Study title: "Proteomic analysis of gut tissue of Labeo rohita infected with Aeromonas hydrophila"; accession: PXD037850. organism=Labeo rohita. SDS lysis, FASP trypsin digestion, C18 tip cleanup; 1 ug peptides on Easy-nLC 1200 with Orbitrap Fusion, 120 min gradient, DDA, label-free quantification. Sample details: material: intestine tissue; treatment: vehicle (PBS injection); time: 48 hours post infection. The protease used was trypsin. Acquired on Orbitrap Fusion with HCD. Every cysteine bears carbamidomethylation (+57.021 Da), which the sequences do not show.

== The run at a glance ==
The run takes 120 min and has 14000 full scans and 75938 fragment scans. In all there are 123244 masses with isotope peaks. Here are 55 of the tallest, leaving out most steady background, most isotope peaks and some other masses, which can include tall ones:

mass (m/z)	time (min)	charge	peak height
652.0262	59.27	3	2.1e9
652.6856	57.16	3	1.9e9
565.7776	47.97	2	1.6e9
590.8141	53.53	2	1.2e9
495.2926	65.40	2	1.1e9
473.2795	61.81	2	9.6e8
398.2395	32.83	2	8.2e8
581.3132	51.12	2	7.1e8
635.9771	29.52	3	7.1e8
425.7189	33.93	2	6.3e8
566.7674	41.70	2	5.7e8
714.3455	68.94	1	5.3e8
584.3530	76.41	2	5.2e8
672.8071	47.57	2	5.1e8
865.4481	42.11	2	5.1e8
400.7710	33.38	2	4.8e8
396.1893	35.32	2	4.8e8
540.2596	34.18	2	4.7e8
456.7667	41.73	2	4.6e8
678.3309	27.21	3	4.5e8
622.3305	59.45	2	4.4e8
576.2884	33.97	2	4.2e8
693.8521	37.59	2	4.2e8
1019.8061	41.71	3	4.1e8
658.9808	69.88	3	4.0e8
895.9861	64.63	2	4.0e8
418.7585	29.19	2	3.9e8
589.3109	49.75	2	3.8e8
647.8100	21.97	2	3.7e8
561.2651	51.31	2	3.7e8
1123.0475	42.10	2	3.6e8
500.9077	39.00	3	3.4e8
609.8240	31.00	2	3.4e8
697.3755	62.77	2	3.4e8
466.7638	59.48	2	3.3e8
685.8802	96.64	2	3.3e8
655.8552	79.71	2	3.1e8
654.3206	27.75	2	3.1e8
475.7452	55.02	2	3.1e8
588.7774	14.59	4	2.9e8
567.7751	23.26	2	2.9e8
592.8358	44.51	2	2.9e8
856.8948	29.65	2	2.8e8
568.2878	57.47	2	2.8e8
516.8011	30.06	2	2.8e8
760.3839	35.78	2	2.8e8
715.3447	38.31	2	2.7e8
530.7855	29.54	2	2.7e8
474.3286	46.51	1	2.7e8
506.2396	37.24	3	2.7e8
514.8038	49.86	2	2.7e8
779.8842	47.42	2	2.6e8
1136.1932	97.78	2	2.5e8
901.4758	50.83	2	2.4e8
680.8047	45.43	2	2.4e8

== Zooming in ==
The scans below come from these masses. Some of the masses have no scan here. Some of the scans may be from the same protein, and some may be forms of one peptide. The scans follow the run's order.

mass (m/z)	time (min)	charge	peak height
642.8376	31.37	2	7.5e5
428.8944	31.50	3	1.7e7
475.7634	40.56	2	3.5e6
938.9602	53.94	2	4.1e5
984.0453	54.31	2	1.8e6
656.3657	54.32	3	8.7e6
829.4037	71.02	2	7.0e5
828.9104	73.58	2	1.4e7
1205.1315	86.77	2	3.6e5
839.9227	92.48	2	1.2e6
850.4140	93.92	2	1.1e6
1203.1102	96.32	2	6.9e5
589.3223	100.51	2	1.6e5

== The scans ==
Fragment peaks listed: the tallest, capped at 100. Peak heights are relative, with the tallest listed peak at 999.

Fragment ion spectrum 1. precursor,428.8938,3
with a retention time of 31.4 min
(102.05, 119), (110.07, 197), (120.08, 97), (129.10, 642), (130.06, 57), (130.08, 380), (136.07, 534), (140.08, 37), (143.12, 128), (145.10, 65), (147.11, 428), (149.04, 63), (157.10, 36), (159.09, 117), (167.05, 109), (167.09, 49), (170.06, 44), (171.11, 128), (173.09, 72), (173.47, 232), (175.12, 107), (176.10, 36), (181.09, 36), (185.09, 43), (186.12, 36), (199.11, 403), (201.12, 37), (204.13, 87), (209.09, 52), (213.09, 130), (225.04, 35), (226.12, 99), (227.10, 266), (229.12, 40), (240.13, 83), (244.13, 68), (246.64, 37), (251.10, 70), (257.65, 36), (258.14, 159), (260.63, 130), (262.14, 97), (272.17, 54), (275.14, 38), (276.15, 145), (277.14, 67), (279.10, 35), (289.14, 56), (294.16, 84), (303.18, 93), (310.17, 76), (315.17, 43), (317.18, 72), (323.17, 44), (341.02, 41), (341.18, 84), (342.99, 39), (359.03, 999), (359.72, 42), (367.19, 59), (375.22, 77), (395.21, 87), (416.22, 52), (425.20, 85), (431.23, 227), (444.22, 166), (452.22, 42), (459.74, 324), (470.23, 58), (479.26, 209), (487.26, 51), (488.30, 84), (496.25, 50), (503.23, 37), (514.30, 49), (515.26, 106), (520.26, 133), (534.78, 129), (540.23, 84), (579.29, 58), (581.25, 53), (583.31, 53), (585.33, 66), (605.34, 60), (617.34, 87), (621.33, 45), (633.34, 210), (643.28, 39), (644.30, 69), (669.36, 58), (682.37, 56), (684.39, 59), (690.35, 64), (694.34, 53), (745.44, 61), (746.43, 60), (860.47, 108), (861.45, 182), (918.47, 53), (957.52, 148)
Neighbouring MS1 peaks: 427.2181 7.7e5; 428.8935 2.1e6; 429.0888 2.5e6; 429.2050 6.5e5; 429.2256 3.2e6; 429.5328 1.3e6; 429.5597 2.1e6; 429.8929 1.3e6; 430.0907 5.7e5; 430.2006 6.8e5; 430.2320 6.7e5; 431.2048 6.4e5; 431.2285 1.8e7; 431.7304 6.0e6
Sequence: TPEPDKELVEK
Certainty: secure
Source protein: 14 kDa apolipo (ROHU_030833, A0A498LXY1)
Interpreted peaks:
imm E 102.05
y_1-H2O 129.10
y_1-NH3 130.08
y_1 147.11
a_2 171.11
b_2-H2O 181.09
b_2 199.11
y_2-H2O 258.14
y_2 276.15
int(PDK) 341.18
y_3 375.22
y_10+++ 395.21
b_4 425.20
y_8++ 479.26
y_4 488.30
b_9-H2O++ 496.25
y_9-H2O++ 534.78
b_5 540.23
y_10-H2O++ 583.31
y_5 617.34
int(PDKELV) 682.37
y_6 745.44
y_7 860.47
y_8 957.52

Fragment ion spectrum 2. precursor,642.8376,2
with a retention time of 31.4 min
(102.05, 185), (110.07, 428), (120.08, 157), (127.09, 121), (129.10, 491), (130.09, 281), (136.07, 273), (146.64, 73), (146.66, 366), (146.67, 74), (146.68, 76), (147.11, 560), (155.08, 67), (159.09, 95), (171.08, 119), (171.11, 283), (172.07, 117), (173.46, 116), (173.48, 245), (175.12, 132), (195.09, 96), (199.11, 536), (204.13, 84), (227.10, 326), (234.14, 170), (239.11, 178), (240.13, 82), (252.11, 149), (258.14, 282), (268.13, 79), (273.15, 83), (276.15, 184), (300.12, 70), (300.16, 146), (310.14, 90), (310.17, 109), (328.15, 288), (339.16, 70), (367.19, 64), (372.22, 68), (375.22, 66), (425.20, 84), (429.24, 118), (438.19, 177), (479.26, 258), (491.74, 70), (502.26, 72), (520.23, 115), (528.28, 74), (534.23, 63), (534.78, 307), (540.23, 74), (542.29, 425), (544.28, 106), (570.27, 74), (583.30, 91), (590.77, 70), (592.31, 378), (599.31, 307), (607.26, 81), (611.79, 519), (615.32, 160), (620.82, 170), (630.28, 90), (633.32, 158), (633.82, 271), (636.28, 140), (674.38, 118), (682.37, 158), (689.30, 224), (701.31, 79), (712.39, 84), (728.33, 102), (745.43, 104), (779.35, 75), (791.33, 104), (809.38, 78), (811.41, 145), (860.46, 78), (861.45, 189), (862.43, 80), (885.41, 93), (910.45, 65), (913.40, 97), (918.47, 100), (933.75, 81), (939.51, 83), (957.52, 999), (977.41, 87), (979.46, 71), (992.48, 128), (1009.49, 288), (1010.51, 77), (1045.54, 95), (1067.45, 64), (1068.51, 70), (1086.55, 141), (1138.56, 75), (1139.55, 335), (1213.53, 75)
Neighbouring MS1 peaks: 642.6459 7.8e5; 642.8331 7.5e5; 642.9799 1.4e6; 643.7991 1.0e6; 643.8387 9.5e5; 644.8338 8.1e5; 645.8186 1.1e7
The same neutral mass as scan 1, at another charge and at about the same time. Recurring here: that scan's b_5, y_1, y_2, y_3, y_6, y_7, y_8 and y_8++.
Sequence: TPEPDKELVEK
Certainty: secure
Source protein: 14 kDa apolipo (ROHU_030833, A0A498LXY1)
Interpreted peaks:
imm E 102.05
y_1-H2O 129.10
y_1-NH3 130.09
y_1 147.11
a_2 171.11
b_2 199.11
y_2-H2O 258.14
y_2 276.15
a_3 300.16
b_3-H2O 310.14
b_3 328.15
y_3 375.22
b_4 425.20
y_8++ 479.26
y_9-H2O++ 534.78
b_5 540.23
y_10-H2O++ 583.30
y_10++ 592.31
prec-H2O++ 633.82
int(PDKELV) 682.37
y_6 745.43
b_7-H2O 779.35
y_7 860.46
b_8 910.45
y_8-H2O 939.51
y_8 957.52
b_9-NH3 992.48
y_9 1086.55
b_10 1138.56

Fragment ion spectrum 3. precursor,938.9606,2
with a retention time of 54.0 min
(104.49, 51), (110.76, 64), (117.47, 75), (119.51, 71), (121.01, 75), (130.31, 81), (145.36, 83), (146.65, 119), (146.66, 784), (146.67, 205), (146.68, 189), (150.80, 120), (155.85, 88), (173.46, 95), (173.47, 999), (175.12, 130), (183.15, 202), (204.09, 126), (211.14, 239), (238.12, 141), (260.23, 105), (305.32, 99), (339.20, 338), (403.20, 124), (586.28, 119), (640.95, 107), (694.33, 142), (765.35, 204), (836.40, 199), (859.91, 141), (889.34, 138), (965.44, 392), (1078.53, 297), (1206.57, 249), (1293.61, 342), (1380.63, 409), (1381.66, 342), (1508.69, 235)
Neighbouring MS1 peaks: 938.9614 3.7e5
Sequence: ASPIQSSQLEAAYQNNR
Certainty: secure
Source protein: Poly [ADP-ribose] polymerase 12-like isoform X1 (ROHU_012792, A0A498LAA0)
Interpreted peaks:
y_1 175.12
b_3-H2O 238.12
int(PIQ) 339.20
y_3 403.20
y_5 694.33
y_6 765.35
y_7 836.40
y_15++ 859.91
y_8 965.44
y_9 1078.53
y_10 1206.57
y_11 1293.61
y_12 1380.63
y_13 1508.69

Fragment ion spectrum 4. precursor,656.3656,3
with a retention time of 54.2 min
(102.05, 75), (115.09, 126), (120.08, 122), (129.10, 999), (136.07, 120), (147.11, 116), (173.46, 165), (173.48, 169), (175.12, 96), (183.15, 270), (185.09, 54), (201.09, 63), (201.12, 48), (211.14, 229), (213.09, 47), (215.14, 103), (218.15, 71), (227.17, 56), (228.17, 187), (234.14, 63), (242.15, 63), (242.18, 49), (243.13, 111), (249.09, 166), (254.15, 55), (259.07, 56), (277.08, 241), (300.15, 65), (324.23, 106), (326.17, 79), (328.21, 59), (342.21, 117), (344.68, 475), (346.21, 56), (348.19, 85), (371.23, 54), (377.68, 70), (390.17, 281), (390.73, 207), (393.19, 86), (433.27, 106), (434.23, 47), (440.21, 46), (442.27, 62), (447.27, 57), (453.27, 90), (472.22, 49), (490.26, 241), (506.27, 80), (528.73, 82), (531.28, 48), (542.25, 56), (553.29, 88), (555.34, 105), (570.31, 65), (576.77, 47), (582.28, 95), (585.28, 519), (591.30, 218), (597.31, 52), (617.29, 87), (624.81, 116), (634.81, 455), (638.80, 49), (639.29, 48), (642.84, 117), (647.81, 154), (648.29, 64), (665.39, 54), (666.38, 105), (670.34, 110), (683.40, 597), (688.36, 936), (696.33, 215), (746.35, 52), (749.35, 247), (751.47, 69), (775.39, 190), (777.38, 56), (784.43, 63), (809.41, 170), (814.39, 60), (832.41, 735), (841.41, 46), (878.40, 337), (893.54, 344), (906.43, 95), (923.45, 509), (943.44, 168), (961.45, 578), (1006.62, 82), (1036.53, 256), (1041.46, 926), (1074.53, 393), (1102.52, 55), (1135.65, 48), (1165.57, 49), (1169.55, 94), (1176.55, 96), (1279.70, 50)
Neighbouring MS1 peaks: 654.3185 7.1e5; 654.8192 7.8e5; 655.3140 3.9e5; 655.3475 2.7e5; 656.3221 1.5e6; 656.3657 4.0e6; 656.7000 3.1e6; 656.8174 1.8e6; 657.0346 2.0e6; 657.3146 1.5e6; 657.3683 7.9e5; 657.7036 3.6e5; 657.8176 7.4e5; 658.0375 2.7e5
Sequence: LKEALQPLLEGSPTGSQAK
Certainty: secure
Source protein: 14 kDa apolipo (ROHU_030833, A0A498LXY1)
Interpreted peaks:
imm E 102.05
y_1-H2O 129.10
y_1 147.11
y_2-NH3 201.12
y_2 218.15
b_2 242.18
int(LEG) 300.15
int(PLL) 324.23
b_6++ 342.21
y_7++ 344.68
y_3 346.21
b_3 371.23
b_7++ 390.73
b_4 442.27
b_8++ 447.27
int(PLLE) 453.27
y_10-H2O++ 472.22
y_5 490.26
int(PTGSQA) 542.25
b_5 555.34
y_6 591.30
y_13++ 642.84
b_6-H2O 665.39
b_6-NH3 666.38
y_7-H2O 670.34
b_6 683.40
y_7 688.36
y_8 775.39
y_9-H2O 814.39
y_9 832.41
b_8 893.54
y_10-H2O 943.44
y_10 961.45
b_9 1006.62
y_11 1074.53
b_12 1279.70
Likely also present: M[+15.9949]EINLNSFNSK/2 at m/z 656.82, with y_2 234.14, b_2 277.08, y_3 348.19, b_3 390.17, y_5 582.28, b_5 617.29, y_6 696.33, y_7 809.41, y_8 923.45, y_9 1036.53, y_10 1165.57

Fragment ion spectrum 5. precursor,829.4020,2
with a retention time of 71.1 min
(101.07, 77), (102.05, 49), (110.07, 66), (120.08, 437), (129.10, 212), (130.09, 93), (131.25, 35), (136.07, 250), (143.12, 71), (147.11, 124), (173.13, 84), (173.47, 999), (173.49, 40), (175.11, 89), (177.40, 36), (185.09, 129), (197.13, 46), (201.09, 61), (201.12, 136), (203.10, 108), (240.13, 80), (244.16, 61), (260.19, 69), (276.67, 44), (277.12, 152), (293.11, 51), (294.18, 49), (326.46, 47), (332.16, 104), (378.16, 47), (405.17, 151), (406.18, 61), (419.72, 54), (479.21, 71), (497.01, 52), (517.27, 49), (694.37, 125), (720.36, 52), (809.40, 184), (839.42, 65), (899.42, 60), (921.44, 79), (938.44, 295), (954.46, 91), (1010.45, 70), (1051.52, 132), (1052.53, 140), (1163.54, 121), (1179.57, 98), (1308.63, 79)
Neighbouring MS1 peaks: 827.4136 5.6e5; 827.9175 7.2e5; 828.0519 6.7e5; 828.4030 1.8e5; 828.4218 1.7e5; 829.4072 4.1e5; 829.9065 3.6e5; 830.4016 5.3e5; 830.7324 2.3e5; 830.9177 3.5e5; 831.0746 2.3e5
Sequence: TTFEQIEN[+0.9840]SEFAIK
Certainty: secure
Source protein: 14 kDa apolipo (ROHU_030833, A0A498LXY1)
Interpreted peaks:
imm Q 101.07
imm E 102.05
imm F 120.08
y_1-H2O 129.10
y_1-NH3 130.09
y_1 147.11
a_2 175.11
b_2-H2O 185.09
b_2 203.10
y_2 260.19
b_3-H2O 332.16
int(TFE) 378.16
int(FEQ) 405.17
b_4 479.21
y_9-H2O++ 517.27
y_6 694.37
b_6 720.36
y_7 809.40
y_8-NH3 921.44
y_8 938.44
y_9 1051.52
y_9 M+1 1052.53
y_10 1179.57
y_11 1308.63

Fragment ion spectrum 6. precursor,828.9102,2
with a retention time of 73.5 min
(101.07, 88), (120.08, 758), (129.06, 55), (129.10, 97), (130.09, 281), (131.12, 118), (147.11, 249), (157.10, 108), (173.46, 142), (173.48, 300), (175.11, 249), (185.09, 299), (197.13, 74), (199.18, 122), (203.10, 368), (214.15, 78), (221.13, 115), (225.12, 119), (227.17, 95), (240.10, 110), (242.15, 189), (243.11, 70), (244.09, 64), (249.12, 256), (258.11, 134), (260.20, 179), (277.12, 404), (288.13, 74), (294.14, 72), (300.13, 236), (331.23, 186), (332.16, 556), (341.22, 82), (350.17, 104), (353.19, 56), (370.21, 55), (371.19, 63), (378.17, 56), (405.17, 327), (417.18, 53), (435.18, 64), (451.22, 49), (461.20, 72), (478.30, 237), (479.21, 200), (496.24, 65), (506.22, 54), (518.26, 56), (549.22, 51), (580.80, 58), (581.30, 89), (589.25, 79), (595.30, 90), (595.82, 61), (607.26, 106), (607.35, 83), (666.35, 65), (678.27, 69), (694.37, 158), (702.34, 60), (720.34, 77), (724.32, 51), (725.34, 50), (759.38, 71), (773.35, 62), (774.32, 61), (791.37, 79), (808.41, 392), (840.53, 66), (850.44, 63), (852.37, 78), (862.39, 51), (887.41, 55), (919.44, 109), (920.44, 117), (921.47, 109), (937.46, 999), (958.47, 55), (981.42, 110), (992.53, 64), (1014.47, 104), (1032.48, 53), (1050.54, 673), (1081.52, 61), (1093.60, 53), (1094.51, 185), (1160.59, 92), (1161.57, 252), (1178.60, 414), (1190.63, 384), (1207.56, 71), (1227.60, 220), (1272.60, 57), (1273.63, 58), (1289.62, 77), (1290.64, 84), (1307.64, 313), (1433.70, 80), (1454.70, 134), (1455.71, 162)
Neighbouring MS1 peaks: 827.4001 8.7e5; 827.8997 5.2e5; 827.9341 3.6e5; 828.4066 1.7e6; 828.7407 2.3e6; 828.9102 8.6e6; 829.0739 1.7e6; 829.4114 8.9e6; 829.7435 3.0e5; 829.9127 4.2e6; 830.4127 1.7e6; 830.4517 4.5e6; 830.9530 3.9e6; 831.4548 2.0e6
Against scan 5, the neutral mass is about 0.98 Da lighter. Shared peaks include that scan's b_2, b_4, b_6, y_1, y_2 and y_6. Moved by the same mass: scan 5's y_7 to 808.41, y_8 to 937.46, y_9 to 1050.54, y_10 to 1178.60, y_11 to 1307.64.
Sequence: TTFEQIENSEFAIK
Certainty: secure
Source protein: 14 kDa apolipo (ROHU_030833, A0A498LXY1)
Interpreted peaks:
imm Q 101.07
imm F 120.08
y_1-H2O 129.10
y_1-NH3 130.09
y_1 147.11
a_2 175.11
b_2-H2O 185.09
b_2 203.10
int(QI-CO) 214.15
int(TF-CO) 221.13
int(EQ-H2O) 240.10
int(QI) 242.15
int(EN) 244.09
int(TF) 249.12
int(EQ) 258.11
y_2 260.20
int(FE) 277.12
y_3 331.23
b_3-H2O 332.16
b_3 350.17
int(EQI) 371.19
int(TFE) 378.17
int(FEQ) 405.17
int(SEFA) 435.18
a_4 451.22
b_4-H2O 461.20
y_4 478.30
b_4 479.21
int(FEQI) 518.26
y_10-H2O++ 580.80
y_10-NH3++ 581.30
b_5-H2O 589.25
b_5 607.26
y_6 694.37
b_6-H2O 702.34
b_6 720.34
y_7 808.41
y_8-NH3 920.44
y_8 937.46
y_9 1050.54
y_10-H2O 1160.59
y_10-NH3 1161.57
y_10 1178.60
y_11-H2O 1289.62
y_11 1307.64
y_12 1454.70
y_12 M+1 1455.71

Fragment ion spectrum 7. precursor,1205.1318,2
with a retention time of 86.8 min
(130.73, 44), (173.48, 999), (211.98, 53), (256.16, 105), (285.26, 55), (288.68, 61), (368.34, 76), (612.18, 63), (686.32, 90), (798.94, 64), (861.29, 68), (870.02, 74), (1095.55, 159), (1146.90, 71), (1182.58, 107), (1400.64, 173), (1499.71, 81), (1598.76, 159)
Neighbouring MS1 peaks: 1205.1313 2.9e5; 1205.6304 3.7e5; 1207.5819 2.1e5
Sequence: IAALQSAGVVVSMSPAQLGSTMYK
Certainty: probable
Source protein: Succinate--CoA ligase [ADP/GDP-forming] subunit alpha, mitochondrial (SUCLG1, A0A498ML40)
Interpreted peaks:
b_3 256.16
y_6 686.32
y_10 1095.55
y_11 1182.58
y_13 1400.64
y_14 1499.71
y_15 1598.76

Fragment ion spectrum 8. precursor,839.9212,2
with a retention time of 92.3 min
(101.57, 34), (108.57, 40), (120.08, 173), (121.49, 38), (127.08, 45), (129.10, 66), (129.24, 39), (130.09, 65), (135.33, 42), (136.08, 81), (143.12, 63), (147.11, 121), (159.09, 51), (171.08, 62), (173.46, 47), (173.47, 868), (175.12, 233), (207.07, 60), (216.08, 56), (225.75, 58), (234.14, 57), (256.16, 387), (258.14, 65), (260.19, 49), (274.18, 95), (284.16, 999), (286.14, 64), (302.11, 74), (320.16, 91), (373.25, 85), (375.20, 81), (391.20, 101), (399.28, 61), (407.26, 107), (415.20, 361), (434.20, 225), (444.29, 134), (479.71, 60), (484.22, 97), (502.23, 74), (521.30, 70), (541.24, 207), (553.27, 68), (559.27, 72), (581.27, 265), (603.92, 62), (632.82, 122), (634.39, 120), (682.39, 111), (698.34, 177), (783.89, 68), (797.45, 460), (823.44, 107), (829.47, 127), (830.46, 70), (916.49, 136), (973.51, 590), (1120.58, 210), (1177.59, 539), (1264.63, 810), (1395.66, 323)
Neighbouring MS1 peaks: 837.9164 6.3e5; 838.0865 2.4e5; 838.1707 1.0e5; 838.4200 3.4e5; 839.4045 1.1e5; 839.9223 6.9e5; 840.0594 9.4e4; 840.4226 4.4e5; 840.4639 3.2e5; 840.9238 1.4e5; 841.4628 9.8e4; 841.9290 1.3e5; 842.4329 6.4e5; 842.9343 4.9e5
Sequence: [+42.0106]-AGLMSGFGSFTHAVVR
Certainty: secure
Source protein: N(G),N(G)-dimethylarginine dimethylaminohydrolase 1 (ROHU_013813, A0A498LWN4)
Interpreted peaks:
imm F 120.08
b_2 171.08
y_1 175.12
a_3 256.16
y_2 274.18
b_3 284.16
y_3 373.25
b_4 415.20
y_4 444.29
b_5-H2O 484.22
b_5 502.23
b_6-H2O 541.24
y_12++ 632.82
y_6 682.39
y_13++ 698.34
y_7 829.47
y_8 916.49
y_9 973.51
y_10 1120.58
y_11 1177.59
y_12 1264.63
y_13 1395.66

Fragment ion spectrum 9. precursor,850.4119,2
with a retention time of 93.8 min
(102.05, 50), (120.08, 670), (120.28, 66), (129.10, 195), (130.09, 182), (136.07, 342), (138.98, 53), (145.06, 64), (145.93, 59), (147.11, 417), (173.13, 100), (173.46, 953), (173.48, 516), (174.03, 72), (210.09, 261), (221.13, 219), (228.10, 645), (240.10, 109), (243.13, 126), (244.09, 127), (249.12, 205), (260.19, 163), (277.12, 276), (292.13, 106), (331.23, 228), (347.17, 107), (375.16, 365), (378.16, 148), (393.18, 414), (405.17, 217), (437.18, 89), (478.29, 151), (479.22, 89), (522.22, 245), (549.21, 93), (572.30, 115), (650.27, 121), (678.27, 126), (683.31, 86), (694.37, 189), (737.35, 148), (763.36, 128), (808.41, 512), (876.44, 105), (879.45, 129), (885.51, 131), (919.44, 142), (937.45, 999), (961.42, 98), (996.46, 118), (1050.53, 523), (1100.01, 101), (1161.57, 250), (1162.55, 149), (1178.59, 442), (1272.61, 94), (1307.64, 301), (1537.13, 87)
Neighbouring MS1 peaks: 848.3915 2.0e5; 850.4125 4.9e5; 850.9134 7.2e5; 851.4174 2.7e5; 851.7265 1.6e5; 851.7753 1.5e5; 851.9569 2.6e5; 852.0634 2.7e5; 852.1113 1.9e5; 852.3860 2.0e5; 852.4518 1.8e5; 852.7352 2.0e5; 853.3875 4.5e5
Against scan 6, this peptide measures about 43.00 Da heavier. Recurring here: scan 6's y_3, y_4, y_6, y_7, y_8, y_9, y_10 and y_11. Shifted by that mass: scan 6's b_3 to 393.18, b_4 to 522.22, b_5 to 650.27, b_6 to 763.36.
Sequence: [+43.0058]-TTFEQIENSEFAIK
Certainty: probable
Source protein: 14 kDa apolipo (ROHU_030833, A0A498LXY1)
Interpreted peaks:
imm E 102.05
imm F 120.08
y_1-H2O 129.10
y_1-NH3 130.09
b_1 145.06
y_1 147.11
int(TF-CO) 221.13
b_2-H2O 228.10
int(IE) 243.13
int(EN) 244.09
int(TF) 249.12
y_2 260.19
int(FE) 277.12
y_3 331.23
b_3-H2O 375.16
int(TFE) 378.16
b_3 393.18
int(FEQ) 405.17
y_4 478.29
b_4 522.22
b_5 650.27
y_6 694.37
b_6 763.36
y_7 808.41
y_8-H2O 919.44
y_8 937.45
y_9 1050.53
y_10-NH3 1161.57
y_10 1178.59
y_11 1307.64

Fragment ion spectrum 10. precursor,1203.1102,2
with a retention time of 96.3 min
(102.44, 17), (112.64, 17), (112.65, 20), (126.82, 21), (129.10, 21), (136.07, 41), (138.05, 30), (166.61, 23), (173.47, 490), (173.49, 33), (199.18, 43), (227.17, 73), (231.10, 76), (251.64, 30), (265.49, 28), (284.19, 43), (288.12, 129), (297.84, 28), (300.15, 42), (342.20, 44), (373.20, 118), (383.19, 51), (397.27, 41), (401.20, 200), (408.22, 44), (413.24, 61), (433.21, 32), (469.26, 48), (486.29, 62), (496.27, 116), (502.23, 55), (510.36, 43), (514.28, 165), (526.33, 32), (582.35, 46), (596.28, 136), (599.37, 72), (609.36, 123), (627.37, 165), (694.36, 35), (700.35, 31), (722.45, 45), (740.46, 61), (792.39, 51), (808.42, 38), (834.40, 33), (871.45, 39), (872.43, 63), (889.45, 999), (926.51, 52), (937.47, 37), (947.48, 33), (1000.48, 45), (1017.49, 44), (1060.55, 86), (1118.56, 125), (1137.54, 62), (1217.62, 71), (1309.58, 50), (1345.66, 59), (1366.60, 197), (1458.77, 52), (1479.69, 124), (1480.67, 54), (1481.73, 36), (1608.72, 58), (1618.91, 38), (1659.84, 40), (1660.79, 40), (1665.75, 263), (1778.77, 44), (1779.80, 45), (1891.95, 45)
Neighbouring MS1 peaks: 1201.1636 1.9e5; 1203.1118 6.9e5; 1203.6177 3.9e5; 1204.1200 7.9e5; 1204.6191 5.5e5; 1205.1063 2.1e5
Sequence: TEGIILIGEIGGDAEENAAEYLK
Certainty: secure
Source protein: Succinate--CoA ligase [ADP/GDP-forming] subunit alpha, mitochondrial (SUCLG1, A0A498ML40)
Interpreted peaks:
y_1-H2O 129.10
imm Y 136.07
b_2 231.10
int(GII) 284.19
b_3 288.12
int(EGI) 300.15
a_4 373.20
b_4-H2O 383.19
int(GIIL) 397.27
b_4 401.20
int(EGII) 413.24
a_5 486.29
b_5-H2O 496.27
b_5 514.28
a_6 599.37
b_6-H2O 609.36
b_6 627.37
b_7-H2O 722.45
b_7 740.46
y_7 808.42
b_9 926.51
y_10 1137.54
y_12 1309.58
y_13 1366.60
y_14 1479.69
y_15 1608.72
y_16 1665.75
Likely also present: LLDFGSLSNLQVTQPPVGMNFK/2 at m/z 1203.13, with b_2 227.17, b_3 342.20, y_3 408.22, y_5 596.28, y_8 889.45, b_10 1060.55, y_10 1118.56, y_13 1458.77, y_15 1659.84

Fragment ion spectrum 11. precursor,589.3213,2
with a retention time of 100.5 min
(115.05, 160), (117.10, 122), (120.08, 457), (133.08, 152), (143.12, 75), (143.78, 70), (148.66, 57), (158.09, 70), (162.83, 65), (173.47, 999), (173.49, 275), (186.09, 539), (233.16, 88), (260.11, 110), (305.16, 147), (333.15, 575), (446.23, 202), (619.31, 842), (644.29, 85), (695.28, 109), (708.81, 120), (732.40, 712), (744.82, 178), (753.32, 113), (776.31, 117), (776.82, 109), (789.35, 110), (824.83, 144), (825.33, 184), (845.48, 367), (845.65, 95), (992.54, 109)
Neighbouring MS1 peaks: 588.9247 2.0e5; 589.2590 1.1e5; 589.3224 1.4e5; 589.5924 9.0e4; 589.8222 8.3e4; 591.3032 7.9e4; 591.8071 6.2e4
Sequence: [+43.0058]-AAFILPEFAR
Certainty: probable
Source protein: Spermidine synthase (ROHU_029903, A0A498LY23)
Interpreted peaks:
b_1 115.05
imm F 120.08
a_2 158.09
b_2 186.09
a_3 305.16
b_3 333.15
b_4 446.23
y_5 619.31
y_6 732.40
y_7 845.48

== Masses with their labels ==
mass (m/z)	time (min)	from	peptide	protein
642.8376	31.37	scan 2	TPEPDKELVEK	14 kDa apolipo (A0A498LXY1)
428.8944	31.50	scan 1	TPEPDKELVEK	14 kDa apolipo (A0A498LXY1)
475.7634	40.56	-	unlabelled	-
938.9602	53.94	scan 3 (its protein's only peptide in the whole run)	ASPIQSSQLEAAYQNNR	Poly [ADP-ribose] polymerase 12-like isoform X1 (A0A498LAA0) (rests on one peptide)
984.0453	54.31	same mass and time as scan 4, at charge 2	LKEALQPLLEGSPTGSQAK	14 kDa apolipo (A0A498LXY1)
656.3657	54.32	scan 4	LKEALQPLLEGSPTGSQAK	14 kDa apolipo (A0A498LXY1)
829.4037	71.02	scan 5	TTFEQIEN[+0.9840]SEFAIK	14 kDa apolipo (A0A498LXY1)
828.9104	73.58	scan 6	TTFEQIENSEFAIK	14 kDa apolipo (A0A498LXY1)
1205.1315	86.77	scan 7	IAALQSAGVVVSMSPAQLGSTMYK	SUCLG1
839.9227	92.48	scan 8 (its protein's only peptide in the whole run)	[+42.0106]-AGLMSGFGSFTHAVVR	N(G),N(G)-dimethylarginine dimethylaminohydrolase 1 (A0A498LWN4) (rests on one peptide)
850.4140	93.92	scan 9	[+43.0058]-TTFEQIENSEFAIK	14 kDa apolipo (A0A498LXY1)
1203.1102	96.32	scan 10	TEGIILIGEIGGDAEENAAEYLK	SUCLG1
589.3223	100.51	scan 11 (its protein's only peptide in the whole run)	[+43.0058]-AAFILPEFAR	Spermidine synthase (A0A498LY23) (rests on one peptide)

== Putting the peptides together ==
- Scans 1, 2, 4, 5, 6 and 9: 3 peptides of 14 kDa apolipo (ROHU_030833, A0A498LXY1). These scans cover residues 50-63, 164-174 and 193-211 of its 283 residues.
- Scans 7 and 10: 2 peptides of Succinate--CoA ligase [ADP/GDP-forming] subunit alpha, mitochondrial (SUCLG1, A0A498ML40). These scans cover residues 912-934 and 978-1001 of its 1009 residues.